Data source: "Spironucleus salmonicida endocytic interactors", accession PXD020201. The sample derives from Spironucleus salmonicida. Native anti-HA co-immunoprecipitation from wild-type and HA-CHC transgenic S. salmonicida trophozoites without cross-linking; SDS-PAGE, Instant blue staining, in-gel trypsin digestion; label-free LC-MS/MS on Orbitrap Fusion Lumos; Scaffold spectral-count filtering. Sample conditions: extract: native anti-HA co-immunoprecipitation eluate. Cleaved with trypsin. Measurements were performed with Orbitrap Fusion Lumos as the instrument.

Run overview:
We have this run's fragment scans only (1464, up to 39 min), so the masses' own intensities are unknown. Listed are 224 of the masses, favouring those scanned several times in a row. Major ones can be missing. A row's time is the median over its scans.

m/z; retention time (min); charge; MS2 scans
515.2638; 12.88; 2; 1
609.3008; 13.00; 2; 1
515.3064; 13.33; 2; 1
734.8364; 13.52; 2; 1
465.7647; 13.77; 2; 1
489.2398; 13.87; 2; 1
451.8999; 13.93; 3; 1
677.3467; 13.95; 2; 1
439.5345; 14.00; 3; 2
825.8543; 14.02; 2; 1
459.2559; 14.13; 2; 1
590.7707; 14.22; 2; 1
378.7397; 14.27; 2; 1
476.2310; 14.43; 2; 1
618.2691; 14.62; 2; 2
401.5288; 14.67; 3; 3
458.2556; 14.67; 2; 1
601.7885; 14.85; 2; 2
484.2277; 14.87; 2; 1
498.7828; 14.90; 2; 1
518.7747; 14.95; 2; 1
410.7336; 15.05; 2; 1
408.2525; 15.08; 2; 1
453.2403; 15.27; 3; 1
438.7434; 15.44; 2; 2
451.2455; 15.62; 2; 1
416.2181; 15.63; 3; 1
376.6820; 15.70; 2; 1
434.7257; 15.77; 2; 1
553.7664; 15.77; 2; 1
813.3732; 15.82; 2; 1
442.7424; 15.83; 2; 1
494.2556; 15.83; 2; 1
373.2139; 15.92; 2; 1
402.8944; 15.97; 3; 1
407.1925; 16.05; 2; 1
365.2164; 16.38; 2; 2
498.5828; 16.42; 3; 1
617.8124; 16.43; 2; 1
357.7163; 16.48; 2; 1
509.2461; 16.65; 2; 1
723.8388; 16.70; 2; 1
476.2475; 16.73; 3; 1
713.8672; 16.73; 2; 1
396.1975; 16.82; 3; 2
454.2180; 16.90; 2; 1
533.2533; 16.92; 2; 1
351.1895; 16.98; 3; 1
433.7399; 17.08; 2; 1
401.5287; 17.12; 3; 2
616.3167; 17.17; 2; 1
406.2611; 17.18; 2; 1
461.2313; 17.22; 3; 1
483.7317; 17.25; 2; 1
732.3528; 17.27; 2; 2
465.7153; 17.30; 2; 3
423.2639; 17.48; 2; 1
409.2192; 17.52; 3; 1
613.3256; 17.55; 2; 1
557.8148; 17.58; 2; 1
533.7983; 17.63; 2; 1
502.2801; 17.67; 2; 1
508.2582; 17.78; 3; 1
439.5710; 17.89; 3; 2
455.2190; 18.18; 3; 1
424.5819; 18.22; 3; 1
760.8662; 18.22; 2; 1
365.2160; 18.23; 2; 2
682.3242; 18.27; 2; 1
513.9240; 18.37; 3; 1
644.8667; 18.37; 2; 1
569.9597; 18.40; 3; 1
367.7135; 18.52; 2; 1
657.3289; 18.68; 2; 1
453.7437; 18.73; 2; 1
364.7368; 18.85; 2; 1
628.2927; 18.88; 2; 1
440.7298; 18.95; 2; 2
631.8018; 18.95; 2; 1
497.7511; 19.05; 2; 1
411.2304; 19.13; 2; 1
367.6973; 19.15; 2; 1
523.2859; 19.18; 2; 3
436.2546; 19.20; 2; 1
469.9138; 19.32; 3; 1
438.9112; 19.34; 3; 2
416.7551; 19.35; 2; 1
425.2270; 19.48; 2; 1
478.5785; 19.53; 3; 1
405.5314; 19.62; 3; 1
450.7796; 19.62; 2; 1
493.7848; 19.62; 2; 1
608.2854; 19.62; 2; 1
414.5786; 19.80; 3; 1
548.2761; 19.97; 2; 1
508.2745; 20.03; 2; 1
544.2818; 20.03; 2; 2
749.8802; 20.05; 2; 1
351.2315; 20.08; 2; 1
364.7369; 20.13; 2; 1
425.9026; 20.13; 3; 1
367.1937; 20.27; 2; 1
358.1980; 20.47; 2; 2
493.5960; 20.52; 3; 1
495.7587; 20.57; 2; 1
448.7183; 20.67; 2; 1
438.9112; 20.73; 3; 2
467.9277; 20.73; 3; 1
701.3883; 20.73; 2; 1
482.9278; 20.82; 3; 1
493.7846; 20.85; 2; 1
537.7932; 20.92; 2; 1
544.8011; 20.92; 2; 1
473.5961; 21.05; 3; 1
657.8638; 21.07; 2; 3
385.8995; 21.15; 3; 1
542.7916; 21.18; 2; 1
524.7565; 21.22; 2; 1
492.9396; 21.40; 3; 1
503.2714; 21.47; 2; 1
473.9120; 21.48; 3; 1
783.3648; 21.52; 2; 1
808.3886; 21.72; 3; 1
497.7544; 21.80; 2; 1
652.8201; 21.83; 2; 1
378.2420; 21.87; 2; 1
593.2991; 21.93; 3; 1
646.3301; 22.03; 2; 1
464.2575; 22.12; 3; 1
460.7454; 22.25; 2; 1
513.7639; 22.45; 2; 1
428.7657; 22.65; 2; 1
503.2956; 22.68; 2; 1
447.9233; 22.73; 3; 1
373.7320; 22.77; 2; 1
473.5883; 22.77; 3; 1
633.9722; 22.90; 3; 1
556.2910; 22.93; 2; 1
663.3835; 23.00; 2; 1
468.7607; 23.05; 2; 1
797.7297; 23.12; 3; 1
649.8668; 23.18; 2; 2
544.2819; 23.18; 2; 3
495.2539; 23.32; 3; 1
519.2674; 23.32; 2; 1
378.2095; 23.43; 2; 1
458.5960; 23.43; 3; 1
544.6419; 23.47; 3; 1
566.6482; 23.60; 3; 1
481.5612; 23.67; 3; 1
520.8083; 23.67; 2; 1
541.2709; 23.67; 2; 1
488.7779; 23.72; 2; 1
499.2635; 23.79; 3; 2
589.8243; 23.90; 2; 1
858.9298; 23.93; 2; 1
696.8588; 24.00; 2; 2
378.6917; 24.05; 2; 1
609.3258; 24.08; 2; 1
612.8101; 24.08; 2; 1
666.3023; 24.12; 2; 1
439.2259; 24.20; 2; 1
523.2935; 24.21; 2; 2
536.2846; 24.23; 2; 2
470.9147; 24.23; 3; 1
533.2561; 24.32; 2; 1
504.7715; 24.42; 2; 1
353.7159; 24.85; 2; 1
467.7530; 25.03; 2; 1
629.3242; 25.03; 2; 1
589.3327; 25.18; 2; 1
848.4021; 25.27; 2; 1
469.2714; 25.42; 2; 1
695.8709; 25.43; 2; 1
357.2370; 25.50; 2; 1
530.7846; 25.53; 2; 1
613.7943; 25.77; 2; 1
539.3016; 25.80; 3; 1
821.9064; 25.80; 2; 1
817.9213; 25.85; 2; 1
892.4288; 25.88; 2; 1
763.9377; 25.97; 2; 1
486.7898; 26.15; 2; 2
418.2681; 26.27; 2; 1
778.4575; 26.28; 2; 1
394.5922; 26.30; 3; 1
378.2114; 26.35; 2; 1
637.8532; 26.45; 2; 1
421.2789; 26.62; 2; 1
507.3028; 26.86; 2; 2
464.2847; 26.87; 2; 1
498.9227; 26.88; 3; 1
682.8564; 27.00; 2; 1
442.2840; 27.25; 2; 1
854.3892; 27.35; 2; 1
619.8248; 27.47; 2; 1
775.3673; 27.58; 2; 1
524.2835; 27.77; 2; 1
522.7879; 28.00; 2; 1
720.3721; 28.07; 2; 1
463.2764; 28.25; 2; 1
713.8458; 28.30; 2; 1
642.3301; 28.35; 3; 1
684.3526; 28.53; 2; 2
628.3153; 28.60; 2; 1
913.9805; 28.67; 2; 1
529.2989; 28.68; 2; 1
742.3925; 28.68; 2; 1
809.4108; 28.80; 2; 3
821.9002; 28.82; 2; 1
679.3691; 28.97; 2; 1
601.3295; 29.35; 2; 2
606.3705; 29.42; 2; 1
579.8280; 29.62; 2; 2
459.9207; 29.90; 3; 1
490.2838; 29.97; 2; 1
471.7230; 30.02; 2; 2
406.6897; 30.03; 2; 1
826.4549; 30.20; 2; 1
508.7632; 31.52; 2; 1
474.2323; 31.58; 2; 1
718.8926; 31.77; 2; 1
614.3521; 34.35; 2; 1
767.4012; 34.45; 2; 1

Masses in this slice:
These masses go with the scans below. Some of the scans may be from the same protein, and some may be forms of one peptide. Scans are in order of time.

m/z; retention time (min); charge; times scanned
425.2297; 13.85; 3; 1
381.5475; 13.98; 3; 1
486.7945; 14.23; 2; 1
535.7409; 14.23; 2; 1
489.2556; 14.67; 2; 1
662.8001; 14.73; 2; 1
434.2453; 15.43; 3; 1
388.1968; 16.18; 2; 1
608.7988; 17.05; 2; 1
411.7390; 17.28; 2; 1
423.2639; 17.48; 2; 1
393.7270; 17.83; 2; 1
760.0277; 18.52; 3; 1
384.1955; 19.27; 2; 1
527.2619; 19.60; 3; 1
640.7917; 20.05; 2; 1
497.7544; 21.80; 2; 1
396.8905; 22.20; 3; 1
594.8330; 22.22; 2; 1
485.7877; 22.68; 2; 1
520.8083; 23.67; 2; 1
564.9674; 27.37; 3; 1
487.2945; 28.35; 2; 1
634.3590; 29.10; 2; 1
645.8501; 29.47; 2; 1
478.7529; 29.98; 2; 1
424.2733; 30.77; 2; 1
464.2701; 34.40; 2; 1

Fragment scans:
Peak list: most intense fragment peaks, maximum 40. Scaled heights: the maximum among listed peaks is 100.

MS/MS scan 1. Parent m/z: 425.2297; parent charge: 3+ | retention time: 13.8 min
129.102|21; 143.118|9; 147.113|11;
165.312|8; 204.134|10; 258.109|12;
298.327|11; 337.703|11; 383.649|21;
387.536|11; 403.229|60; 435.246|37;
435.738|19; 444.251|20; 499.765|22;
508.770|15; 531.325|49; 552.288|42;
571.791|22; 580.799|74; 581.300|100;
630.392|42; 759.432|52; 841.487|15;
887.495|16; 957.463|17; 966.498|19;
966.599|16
Assigned peaks:
147.113  y1
204.134  y2
403.229  y4
531.325  y5
630.392  y6
759.432  y7
887.495  y8
444.251  y8++
508.770  y9++
552.288  y10++
580.799  y11++
387.536  y11+++
129.102  y1-H2O
435.246  y8-H2O++
435.738  y8-NH3++
499.765  y9-H2O++
571.791  y11-H2O++
143.118  a2
258.109  int. EQ
581.300  y11++ M+1
Putative peptide: LGSEQEVKAQGK, 99%
Source protein: Obg-like ATPase 1 (SS50377_15074, V6LW64)

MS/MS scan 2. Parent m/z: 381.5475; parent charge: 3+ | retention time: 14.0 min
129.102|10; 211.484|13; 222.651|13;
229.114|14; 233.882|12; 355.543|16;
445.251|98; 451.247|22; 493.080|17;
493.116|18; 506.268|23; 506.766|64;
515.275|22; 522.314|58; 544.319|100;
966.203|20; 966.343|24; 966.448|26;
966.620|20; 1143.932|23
Assigned peaks:
445.251  y4
544.319  y5
451.247  y8++
515.275  y9++
506.268  y9-H2O++
506.766  y9-NH3++
Putative peptide: IQDNKVVNGR, 90%
Source protein: UBX domain-containing protein 11 (SS50377_10210, V6M095)

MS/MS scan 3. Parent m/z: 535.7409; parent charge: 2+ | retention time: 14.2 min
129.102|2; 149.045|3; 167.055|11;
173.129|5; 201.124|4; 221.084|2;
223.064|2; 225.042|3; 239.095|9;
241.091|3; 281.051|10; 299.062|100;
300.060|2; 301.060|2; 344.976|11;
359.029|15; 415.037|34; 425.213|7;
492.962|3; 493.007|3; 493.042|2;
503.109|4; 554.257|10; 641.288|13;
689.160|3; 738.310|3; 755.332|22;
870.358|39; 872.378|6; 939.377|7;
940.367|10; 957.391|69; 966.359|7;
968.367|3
Assigned peaks:
425.213  y3
554.257  y4
641.288  y5
755.332  y6
870.358  y7
957.391  y8
201.124  b2
738.310  y6-NH3
939.377  y8-H2O
940.367  y8-NH3
173.129  a2
Putative peptide: ISDNSEYSR, 99%
Source protein: Trichohyalin-plectin-homology domain-containing protein (SS50377_12005, V6LTC8)

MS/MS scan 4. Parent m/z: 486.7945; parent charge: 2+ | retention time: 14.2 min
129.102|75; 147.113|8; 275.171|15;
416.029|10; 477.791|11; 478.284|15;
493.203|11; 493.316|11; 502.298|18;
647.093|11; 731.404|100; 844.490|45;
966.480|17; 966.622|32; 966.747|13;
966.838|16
Assigned peaks:
147.113  y1
275.171  y3
502.298  y6
731.404  y8
844.490  y9
129.102  y1-H2O
477.791  prec-H2O++
478.284  prec-NH3++
Putative peptide: KLTQAGVGAK, 95%
Source protein: Meiosis-specific nuclear structural protein 1 (SS50377_28235, A0A9P8RV44)

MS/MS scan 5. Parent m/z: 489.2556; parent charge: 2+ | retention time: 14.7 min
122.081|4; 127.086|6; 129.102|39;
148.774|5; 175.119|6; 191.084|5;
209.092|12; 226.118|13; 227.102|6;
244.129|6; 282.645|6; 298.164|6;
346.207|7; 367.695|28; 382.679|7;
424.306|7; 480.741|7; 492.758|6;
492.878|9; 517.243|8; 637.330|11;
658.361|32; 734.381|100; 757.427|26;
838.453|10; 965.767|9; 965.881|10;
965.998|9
Assigned peaks:
346.207  y4
637.330  y7
734.381  y8
367.695  y8++
244.129  b2
129.102  y1-H2O
226.118  b2-H2O
227.102  b2-NH3
480.741  prec-NH3++
517.243  int. PGFSGA
Putative peptide: KDPGFSGAAK, 90%
Source protein: UBX domain-containing protein 11 (SS50377_10210, V6M095)

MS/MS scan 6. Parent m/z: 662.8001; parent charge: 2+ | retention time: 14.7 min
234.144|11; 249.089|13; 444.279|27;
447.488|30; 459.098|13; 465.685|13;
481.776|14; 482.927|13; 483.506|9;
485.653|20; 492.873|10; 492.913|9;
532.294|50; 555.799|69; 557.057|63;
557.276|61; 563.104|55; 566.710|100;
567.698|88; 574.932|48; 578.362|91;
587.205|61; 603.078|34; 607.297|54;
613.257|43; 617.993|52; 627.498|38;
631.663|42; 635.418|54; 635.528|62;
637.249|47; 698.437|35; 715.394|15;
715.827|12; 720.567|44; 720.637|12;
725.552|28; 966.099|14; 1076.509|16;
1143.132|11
Assigned peaks:
234.144  y2
444.279  y4
1076.509  y10
249.089  b2
Putative peptide: TM(ox)TEESGEPISK, 45%
Source protein: asparagine--tRNA ligase (SS50377_19020, V6LAQ9), if the peptide is right

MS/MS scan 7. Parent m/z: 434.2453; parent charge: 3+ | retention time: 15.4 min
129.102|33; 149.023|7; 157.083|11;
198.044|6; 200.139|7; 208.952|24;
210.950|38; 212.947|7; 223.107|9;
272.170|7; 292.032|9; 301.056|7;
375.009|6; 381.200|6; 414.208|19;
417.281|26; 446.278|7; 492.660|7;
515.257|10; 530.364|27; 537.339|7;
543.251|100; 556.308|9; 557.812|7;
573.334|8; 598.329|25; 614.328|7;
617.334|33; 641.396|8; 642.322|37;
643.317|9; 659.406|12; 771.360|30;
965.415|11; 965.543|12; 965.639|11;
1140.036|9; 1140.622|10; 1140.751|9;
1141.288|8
Assigned peaks:
417.281  y4
530.364  y5
659.406  y6
414.208  b3
543.251  b4
642.322  b5
771.360  b6
129.102  y1-H2O
200.139  y2-H2O
641.396  y6-H2O
515.257  a4
614.328  a5
Putative peptide: RQEEVEIAKAK, 99%
Source protein: Trichohyalin-plectin-homology domain-containing protein (SS50377_12005, V6LTC8)

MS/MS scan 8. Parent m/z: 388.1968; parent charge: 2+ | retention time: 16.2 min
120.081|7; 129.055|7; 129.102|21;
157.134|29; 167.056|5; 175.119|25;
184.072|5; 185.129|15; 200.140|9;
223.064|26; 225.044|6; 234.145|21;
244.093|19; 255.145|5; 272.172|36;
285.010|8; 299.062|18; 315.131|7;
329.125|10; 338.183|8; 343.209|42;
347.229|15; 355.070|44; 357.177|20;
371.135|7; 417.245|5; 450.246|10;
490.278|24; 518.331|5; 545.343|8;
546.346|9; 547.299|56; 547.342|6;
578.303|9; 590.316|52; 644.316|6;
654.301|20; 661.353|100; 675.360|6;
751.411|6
Assigned peaks:
175.119  y1
272.172  y2
343.209  y3
490.278  y4
547.299  y5
255.145  y2-NH3
644.316  y6-NH3
120.081  imm. F
Putative peptide: NNGFAPR, 99%
Source protein: Ubiquitin protein (SS50377_10959, V6LWB5)

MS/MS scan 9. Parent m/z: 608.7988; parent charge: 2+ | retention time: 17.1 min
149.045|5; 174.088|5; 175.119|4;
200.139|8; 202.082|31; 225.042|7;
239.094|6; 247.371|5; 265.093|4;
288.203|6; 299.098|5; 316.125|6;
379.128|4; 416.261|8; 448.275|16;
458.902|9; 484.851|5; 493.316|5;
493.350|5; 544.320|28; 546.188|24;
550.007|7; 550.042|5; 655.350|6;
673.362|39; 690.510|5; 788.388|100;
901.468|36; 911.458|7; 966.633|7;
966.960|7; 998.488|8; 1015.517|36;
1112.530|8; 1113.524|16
Assigned peaks:
175.119  y1
288.203  y2
416.261  y3
544.320  y4
673.362  y5
788.388  y6
901.468  y7
1015.517  y8
202.082  b2
316.125  b3
655.350  y5-H2O
998.488  y8-NH3
299.098  b3-NH3
174.088  a2
Putative peptide: NSNIDEQQLR, 99%
Source protein: Uncharacterized protein (SS50377_16547, V6LGS7)

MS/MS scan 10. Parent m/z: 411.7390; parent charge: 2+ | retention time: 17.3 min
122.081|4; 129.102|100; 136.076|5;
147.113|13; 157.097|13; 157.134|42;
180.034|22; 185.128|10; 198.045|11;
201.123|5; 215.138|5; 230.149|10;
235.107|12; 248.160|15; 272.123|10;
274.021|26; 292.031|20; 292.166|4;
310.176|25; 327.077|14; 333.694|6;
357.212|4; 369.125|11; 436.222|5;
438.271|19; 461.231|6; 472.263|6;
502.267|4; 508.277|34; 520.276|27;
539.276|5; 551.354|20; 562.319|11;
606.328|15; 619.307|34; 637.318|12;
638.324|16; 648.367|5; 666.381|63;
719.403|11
Assigned peaks:
147.113  y1
310.176  y2
438.271  y3
551.354  y4
666.381  y5
333.694  y5++
157.097  b2
272.123  b3
292.166  y2-H2O
648.367  y5-H2O
129.102  a2
357.212  int. DIK
520.276  int. DIKY
136.076  imm. Y
Putative peptide: GVDIKYK, 90%
Source protein: asparagine--tRNA ligase (SS50377_19020, V6LAQ9)

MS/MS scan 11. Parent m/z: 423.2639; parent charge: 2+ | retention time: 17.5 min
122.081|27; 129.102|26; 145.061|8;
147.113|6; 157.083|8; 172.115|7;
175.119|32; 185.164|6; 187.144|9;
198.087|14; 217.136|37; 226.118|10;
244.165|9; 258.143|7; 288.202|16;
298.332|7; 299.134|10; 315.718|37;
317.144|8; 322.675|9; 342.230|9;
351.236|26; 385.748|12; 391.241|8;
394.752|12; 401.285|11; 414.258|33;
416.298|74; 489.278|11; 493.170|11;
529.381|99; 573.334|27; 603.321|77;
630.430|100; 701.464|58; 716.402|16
Assigned peaks:
175.119  y1
288.202  y2
416.298  y3
529.381  y4
630.430  y5
315.718  y5++
701.464  y6
351.236  y6++
394.752  y7++
145.061  b2
317.144  b4
342.230  y6-H2O++
385.748  y7-H2O++
198.087  b3-H2O
299.134  b4-H2O
414.258  prec-H2O++
Putative peptide: GSATIKLR, 99%
Source protein: asparagine--tRNA ligase (SS50377_19020, V6LAQ9)

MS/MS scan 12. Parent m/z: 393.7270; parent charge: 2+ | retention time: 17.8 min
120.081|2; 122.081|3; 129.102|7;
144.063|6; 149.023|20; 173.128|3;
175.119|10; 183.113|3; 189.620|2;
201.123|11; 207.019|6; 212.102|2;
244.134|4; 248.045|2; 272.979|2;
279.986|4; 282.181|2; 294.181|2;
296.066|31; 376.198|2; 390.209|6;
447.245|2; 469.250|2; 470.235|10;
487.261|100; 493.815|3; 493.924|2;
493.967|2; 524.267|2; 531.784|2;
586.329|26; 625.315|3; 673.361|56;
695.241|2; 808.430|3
Assigned peaks:
175.119  y1
390.209  y3
487.261  y4
244.134  y4++
586.329  y5
673.361  y6
201.123  b2
469.250  y4-H2O
470.235  y4-NH3
183.113  b2-H2O
282.181  b3-H2O
173.128  a2
212.102  int. PN
Putative peptide: ISVPNTR, 99%
Source protein: Cilia- and flagella-associated protein 52 (SS50377_17913, V6LPE6)

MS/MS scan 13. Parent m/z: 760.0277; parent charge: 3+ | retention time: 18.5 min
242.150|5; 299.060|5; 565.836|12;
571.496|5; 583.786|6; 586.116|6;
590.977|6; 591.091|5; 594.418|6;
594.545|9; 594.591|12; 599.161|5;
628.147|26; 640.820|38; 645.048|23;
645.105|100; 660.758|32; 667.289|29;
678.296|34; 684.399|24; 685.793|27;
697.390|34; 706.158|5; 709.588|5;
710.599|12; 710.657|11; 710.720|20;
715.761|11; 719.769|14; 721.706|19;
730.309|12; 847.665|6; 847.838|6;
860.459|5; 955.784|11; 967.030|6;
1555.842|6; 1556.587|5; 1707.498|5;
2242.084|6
Assigned peaks:
697.390  y6
860.459  y7
242.150  b2
Putative peptide: LQSQSNSTNENSQYPQTPVR, 60%
Source protein: HD domain-containing protein (SS50377_14351, V6LYA2), if the peptide is right

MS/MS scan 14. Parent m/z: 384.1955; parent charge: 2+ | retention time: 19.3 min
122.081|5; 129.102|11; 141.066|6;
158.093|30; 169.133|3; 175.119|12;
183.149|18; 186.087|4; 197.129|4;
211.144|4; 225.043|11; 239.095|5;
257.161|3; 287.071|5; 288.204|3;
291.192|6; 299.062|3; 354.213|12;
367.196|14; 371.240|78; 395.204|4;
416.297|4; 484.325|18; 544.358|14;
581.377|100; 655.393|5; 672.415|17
Assigned peaks: none
Putative peptide: unknown

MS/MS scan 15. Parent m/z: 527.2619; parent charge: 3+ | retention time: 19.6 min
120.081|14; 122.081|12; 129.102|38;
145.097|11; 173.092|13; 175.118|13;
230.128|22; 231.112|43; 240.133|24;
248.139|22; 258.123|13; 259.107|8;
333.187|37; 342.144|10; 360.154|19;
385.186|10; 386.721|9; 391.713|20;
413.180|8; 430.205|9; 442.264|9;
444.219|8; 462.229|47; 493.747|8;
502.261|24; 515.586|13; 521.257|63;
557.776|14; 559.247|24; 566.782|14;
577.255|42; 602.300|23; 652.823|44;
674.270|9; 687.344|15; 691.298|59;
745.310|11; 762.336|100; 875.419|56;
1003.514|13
Assigned peaks:
175.118  y1
333.187  y3
462.229  y4
691.298  y6
762.336  y7
875.419  y8
566.782  y10++
602.300  y11++
652.823  y12++
577.255  b5
1003.514  b9
502.261  b9++
444.219  y4-H2O
674.270  y6-NH3
745.310  y7-NH3
557.776  y10-H2O++
258.123  b2-H2O
259.107  b2-NH3
360.154  b3-NH3
430.205  b4-H2O
559.247  b5-H2O
687.344  b6-H2O
493.747  b9-NH3++
248.139  a2
521.257  prec-H2O+++
145.097  int. TA-CO
173.092  int. TA
442.264  int. AEKL
120.081  imm. F
Putative peptide: QFTAEKLANDESAR, 99%
Source protein: asparagine--tRNA ligase (SS50377_19020, V6LAQ9)

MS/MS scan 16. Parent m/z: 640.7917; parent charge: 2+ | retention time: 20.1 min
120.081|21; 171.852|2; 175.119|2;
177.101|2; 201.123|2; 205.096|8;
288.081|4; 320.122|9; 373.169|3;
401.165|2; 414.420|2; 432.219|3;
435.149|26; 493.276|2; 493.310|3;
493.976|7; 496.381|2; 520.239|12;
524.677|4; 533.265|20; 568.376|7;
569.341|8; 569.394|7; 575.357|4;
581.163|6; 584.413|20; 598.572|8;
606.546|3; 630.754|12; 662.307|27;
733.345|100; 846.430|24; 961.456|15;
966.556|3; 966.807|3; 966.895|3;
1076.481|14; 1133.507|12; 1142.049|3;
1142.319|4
Assigned peaks:
175.119  y1
432.219  y3
533.265  y4
662.307  y5
733.345  y6
846.430  y7
961.456  y8
1076.481  y9
1133.507  y10
205.096  b2
320.122  b3
435.149  b4
177.101  a2
288.081  int. GDD
401.165  int. GDDI
120.081  imm. F
Putative peptide: FGDDIAETQER, 99%
Source protein: asparagine--tRNA ligase (SS50377_19020, V6LAQ9)

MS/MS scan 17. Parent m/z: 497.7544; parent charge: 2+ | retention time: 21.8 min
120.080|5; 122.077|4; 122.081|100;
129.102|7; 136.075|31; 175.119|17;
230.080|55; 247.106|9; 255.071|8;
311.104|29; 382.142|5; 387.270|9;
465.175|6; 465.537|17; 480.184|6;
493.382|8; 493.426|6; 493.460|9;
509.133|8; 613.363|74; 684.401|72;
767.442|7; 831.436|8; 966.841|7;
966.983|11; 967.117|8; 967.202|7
Assigned peaks:
175.119  y1
387.270  y3
613.363  y5
684.401  y6
831.436  y7
311.104  b2
382.142  b3
767.442  y7-CH4SO
247.106  b2-CH4SO
136.075  imm. Y
Putative peptide: YM(ox)APEVIR, 99%
Source protein: Kinase, TTK (SS50377_12428, V6LS05)

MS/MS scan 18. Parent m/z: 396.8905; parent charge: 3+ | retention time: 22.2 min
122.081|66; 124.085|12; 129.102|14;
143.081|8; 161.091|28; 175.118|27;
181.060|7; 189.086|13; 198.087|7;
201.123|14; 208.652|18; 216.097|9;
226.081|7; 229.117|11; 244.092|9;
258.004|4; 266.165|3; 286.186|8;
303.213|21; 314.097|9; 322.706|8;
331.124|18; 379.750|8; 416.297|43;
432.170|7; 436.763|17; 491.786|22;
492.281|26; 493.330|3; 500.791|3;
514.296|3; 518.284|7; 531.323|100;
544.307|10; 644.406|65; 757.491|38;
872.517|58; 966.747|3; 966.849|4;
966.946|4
Assigned peaks:
175.118  y1
303.213  y2
416.297  y3
208.652  y3++
531.323  y4
266.165  y4++
644.406  y5
322.706  y5++
757.491  y6
872.517  y7
436.763  y7++
500.791  y8++
544.307  y9++
189.086  b2
432.170  b4
286.186  y2-NH3
514.296  y4-NH3
491.786  y8-H2O++
492.281  y8-NH3++
161.091  a2
198.087  int. SQ-H2O
201.123  int. DL-CO
216.097  int. SQ
229.117  int. DL
244.092  int. QD
331.124  int. SQD
Putative peptide: TSQDLIDLKR, 99%
Source protein: Uncharacterized protein (SS50377_16547, V6LGS7)

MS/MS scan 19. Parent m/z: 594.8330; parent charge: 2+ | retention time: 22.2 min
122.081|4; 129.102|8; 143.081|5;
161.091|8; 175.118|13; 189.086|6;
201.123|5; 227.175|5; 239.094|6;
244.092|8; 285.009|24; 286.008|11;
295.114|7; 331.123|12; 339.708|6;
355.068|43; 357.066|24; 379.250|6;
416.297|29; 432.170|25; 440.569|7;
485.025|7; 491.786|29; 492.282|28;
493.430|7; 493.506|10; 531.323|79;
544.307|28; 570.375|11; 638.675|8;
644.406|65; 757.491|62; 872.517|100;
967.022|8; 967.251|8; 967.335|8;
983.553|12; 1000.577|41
The same neutral mass as scan 18, at another charge and at about the same time. The peaks in common include that scan's b4, y1, y3, y4, y5, y6, y7 and y9++.
Assigned peaks:
175.118  y1
416.297  y3
531.323  y4
644.406  y5
757.491  y6
379.250  y6++
872.517  y7
1000.577  y8
544.307  y9++
189.086  b2
432.170  b4
983.553  y8-NH3
491.786  y8-H2O++
492.282  y8-NH3++
161.091  a2
227.175  int. LI
244.092  int. QD
331.123  int. SQD
Putative peptide: TSQDLIDLKR, 99%
Source protein: Uncharacterized protein (SS50377_16547, V6LGS7)

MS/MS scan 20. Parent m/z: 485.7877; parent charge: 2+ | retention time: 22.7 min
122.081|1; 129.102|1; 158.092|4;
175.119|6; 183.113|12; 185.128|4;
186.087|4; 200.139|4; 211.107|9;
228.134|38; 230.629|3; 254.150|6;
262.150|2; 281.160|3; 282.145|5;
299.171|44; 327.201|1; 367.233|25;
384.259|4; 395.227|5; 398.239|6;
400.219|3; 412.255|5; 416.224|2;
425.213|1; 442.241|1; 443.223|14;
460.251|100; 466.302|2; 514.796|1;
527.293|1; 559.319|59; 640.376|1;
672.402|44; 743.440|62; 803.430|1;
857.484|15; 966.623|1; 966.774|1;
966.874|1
Assigned peaks:
175.119  y1
262.150  y2
460.251  y4
230.629  y4++
559.319  y5
672.402  y6
743.440  y7
857.484  y8
228.134  b2
299.171  b3
412.255  b4
158.092  y1-NH3
442.241  y4-H2O
443.223  y4-NH3
211.107  b2-NH3
281.160  b3-H2O
282.145  b3-NH3
395.227  b4-NH3
200.139  a2
384.259  a4
185.128  int. AL
186.087  int. NA
398.239  int. NALV
Putative peptide: LNALVPTSR, 99%
Source protein: asparagine--tRNA ligase (SS50377_19020, V6LAQ9)

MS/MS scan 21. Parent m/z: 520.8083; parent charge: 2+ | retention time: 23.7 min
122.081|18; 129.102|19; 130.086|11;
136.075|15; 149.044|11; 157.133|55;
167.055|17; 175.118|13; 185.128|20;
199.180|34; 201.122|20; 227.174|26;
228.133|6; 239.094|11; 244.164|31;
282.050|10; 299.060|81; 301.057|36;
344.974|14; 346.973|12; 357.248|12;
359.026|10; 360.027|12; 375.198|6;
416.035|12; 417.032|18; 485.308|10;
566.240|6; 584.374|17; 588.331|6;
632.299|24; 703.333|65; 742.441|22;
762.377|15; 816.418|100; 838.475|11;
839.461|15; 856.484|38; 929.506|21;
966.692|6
Assigned peaks:
244.164  y2
357.248  y3
485.308  y4
584.374  y5
742.441  y7
856.484  y8
185.128  b2
129.102  y1-H2O
130.086  y1-NH3
838.475  y8-H2O
839.461  y8-NH3
157.133  a2
Putative peptide: ALNGTVQLPK, 99%
Source protein: Serine/threonine-protein phosphatase (SS50377_10382, V6M6Y8)

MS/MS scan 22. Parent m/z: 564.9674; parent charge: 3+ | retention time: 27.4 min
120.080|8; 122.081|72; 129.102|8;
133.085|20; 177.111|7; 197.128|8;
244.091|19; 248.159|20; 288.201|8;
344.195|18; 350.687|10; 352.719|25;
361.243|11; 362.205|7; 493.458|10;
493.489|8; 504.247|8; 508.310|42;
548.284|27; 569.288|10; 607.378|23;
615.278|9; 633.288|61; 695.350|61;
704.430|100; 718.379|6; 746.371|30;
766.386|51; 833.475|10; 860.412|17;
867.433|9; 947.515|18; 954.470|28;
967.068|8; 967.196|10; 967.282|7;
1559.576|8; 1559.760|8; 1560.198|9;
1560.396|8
Assigned peaks:
248.159  y2
361.243  y3
508.310  y4
607.378  y5
704.430  y6
352.719  y6++
833.475  y7
947.515  y8
504.247  b4
633.288  b5
746.371  b6
860.412  b7
129.102  y1-H2O
569.288  b5-CH4SO
615.278  b5-H2O
718.379  a6
197.128  int. PV
244.091  int. NE
344.195  int. PVF
362.205  int. FLT
120.080  imm. F
Putative peptide: KM(ox)IDEINEPVFLTK, 99%
Source protein: asparagine--tRNA ligase (SS50377_19020, V6LAQ9)

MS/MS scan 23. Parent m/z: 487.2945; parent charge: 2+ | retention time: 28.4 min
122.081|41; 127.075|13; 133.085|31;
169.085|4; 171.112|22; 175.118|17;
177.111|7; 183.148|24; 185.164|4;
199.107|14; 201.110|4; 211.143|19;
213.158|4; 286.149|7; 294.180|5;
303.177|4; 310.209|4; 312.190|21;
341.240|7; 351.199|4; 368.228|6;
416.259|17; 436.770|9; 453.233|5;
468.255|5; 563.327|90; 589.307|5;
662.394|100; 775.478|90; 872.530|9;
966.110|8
Assigned peaks:
175.118  y1
303.177  y2
416.259  y3
563.327  y4
662.394  y5
775.478  y6
872.530  y7
436.770  y7++
199.107  b2
312.190  b3
286.149  y2-NH3
294.180  b3-H2O
171.112  a2
183.148  int. PL-CO
185.164  int. LV-CO
211.143  int. PL
213.158  int. LV
310.209  int. PLV
Putative peptide: TPLVFIQR, 99%
Source protein: Kinase, TTK (SS50377_12428, V6LS05)

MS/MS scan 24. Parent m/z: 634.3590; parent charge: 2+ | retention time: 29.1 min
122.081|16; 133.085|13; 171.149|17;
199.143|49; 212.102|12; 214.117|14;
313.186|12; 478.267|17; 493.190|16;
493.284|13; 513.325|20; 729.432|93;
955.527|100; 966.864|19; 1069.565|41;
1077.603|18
Assigned peaks:
729.432  y6
955.527  y8
478.267  y8++
1069.565  y9
199.143  b2
313.186  b3
171.149  a2
212.102  int. NP
214.117  int. VN
Putative peptide: VVNPEPLQMLK, 90%
Source protein: asparagine--tRNA ligase (SS50377_19020, V6LAQ9)

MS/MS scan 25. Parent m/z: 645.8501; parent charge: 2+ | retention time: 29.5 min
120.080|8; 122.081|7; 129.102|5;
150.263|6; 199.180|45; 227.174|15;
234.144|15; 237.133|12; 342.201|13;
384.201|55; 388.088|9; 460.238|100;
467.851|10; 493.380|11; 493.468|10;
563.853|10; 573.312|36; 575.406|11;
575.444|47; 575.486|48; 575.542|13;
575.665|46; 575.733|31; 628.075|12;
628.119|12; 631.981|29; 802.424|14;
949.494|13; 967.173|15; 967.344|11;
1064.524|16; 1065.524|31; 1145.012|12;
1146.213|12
Assigned peaks:
234.144  y2
460.238  y4
802.424  y7
949.494  y8
1064.524  y9
227.174  b2
342.201  b3
129.102  y1-H2O
199.180  a2
120.080  imm. F
Putative peptide: LLDFTQIPESK, 99%
Source protein: Uncharacterized protein (SS50377_13995, V6LYV5)

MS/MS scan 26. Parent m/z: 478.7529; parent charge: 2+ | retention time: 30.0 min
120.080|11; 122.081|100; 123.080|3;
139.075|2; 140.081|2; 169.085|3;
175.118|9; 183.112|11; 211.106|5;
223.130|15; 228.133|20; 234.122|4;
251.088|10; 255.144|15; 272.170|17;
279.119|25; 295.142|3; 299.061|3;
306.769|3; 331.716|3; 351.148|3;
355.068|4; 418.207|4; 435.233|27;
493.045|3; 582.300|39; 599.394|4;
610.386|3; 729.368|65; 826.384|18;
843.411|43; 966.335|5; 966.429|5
Assigned peaks:
175.118  y1
272.170  y2
435.233  y3
582.300  y4
729.368  y5
843.411  y6
228.133  b2
255.144  y2-NH3
418.207  y3-NH3
826.384  y6-NH3
211.106  b2-NH3
295.142  int. FF
120.080  imm. F
Putative peptide: INFFYPR, 99%
Source protein: Uncharacterized protein (SS50377_14061, V6LQU0)

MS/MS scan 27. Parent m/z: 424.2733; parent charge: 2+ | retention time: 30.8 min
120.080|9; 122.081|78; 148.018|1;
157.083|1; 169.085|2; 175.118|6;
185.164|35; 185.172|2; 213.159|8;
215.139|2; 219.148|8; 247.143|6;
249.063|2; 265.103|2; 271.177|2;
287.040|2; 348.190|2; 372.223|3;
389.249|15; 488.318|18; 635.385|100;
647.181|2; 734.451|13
Assigned peaks:
175.118  y1
389.249  y3
488.318  y4
635.385  y5
734.451  y6
213.159  b2
271.177  y2-NH3
372.223  y3-NH3
185.164  a2
215.139  int. TL
219.148  int. VF-CO
247.143  int. VF
348.190  int. FVT
120.080  imm. F
Putative peptide: LVFVTLR, 95%
Source protein: asparagine--tRNA ligase (SS50377_19020, V6LAQ9)

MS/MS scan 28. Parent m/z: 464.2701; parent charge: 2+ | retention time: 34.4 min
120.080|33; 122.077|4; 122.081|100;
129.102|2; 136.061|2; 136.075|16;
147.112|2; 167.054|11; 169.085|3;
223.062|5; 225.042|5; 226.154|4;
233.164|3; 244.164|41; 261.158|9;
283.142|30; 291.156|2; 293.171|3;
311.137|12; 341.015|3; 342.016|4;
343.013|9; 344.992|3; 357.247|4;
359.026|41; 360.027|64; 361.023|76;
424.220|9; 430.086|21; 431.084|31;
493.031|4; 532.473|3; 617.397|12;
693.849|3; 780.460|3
Assigned peaks:
147.112  y1
244.164  y2
357.247  y3
617.397  y5
780.460  y6
311.137  b2
129.102  y1-H2O
226.154  y2-H2O
283.142  a2
424.220  int. YFL
120.080  imm. F
136.075  imm. Y
Putative peptide: FYFLIPK, 98%
Source protein: Uncharacterized protein (SS50377_14061, V6LQU0)

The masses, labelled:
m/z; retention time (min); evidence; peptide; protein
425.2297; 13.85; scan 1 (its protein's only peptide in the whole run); LGSEQEVKAQGK; Obg-like ATPase 1 (V6LW64) (rests on one peptide)
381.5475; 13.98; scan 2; IQDNKVVNGR; UBX domain-containing protein 11 (V6M095)
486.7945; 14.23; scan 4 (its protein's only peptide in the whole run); KLTQAGVGAK; Meiosis-specific nuclear structural protein 1 (A0A9P8RV44) (rests on one peptide)
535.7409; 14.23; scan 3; ISDNSEYSR; Trichohyalin-plectin-homology domain-containing protein (V6LTC8)
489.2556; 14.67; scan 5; KDPGFSGAAK; UBX domain-containing protein 11 (V6M095)
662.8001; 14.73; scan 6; TM(ox)TEESGEPISK (only a guess); asparagine--tRNA ligase (V6LAQ9), if the peptide is right
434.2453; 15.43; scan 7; RQEEVEIAKAK; Trichohyalin-plectin-homology domain-containing protein (V6LTC8)
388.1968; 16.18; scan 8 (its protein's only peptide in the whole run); NNGFAPR; Ubiquitin protein (V6LWB5) (rests on one peptide)
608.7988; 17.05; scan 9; NSNIDEQQLR; Uncharacterized protein (V6LGS7)
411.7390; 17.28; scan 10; GVDIKYK; asparagine--tRNA ligase (V6LAQ9)
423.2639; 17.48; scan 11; GSATIKLR; asparagine--tRNA ligase (V6LAQ9)
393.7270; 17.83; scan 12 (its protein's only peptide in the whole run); ISVPNTR; Cilia- and flagella-associated protein 52 (V6LPE6) (rests on one peptide)
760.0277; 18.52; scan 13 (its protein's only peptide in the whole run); LQSQSNSTNENSQYPQTPVR (uncertain); HD domain-containing protein (V6LYA2), if the peptide is right (rests on one peptide)
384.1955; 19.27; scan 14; not assigned; -
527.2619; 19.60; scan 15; QFTAEKLANDESAR; asparagine--tRNA ligase (V6LAQ9)
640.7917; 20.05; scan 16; FGDDIAETQER; asparagine--tRNA ligase (V6LAQ9)
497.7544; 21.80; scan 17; YM(ox)APEVIR; Kinase, TTK (V6LS05)
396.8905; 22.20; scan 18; TSQDLIDLKR; Uncharacterized protein (V6LGS7)
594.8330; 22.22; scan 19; TSQDLIDLKR; Uncharacterized protein (V6LGS7)
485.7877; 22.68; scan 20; LNALVPTSR; asparagine--tRNA ligase (V6LAQ9)
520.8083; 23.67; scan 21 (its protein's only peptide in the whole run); ALNGTVQLPK; Serine/threonine-protein phosphatase (V6M6Y8) (rests on one peptide)
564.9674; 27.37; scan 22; KM(ox)IDEINEPVFLTK; asparagine--tRNA ligase (V6LAQ9)
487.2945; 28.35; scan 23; TPLVFIQR; Kinase, TTK (V6LS05)
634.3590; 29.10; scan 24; VVNPEPLQMLK; asparagine--tRNA ligase (V6LAQ9)
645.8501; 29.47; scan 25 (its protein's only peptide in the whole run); LLDFTQIPESK; Uncharacterized protein (V6LYV5) (rests on one peptide)
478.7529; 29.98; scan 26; INFFYPR; Uncharacterized protein (V6LQU0)
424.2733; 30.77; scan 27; LVFVTLR; asparagine--tRNA ligase (V6LAQ9)
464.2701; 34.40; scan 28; FYFLIPK; Uncharacterized protein (V6LQU0)

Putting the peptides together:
- Scans 2 and 5: 2 peptides of UBX domain-containing protein 11 (SS50377_10210, V6M095). These scans cover residues 258-267 and 322-331 of its 436 residues.
- Scans 3 and 7: 2 peptides of Trichohyalin-plectin-homology domain-containing protein (SS50377_12005, V6LTC8). These scans cover residues 114-133 of its 498 residues.
- Scans 9, 18 and 19: 2 peptides of Uncharacterized protein (SS50377_16547, V6LGS7). These scans cover residues 52-61 and 128-137 of its 329 residues.
- Scans 10, 11, 15, 16, 20, 22, 24 and 27: 8 peptides of asparagine--tRNA ligase (SS50377_19020, V6LAQ9). These scans cover residues 41-47, 49-62, 85-93, 110-116, 202-209, 335-345 and 375-399 of its 508 residues. Scan 6 may belong here too.
- Scans 17 and 23: 2 peptides of Kinase, TTK (SS50377_12428, V6LS05). These scans cover residues 433-440 and 482-489 of its 534 residues.
- Scans 26 and 28: 2 peptides of Uncharacterized protein (SS50377_14061, V6LQU0). These scans cover residues 231-237 and 269-275 of its 446 residues.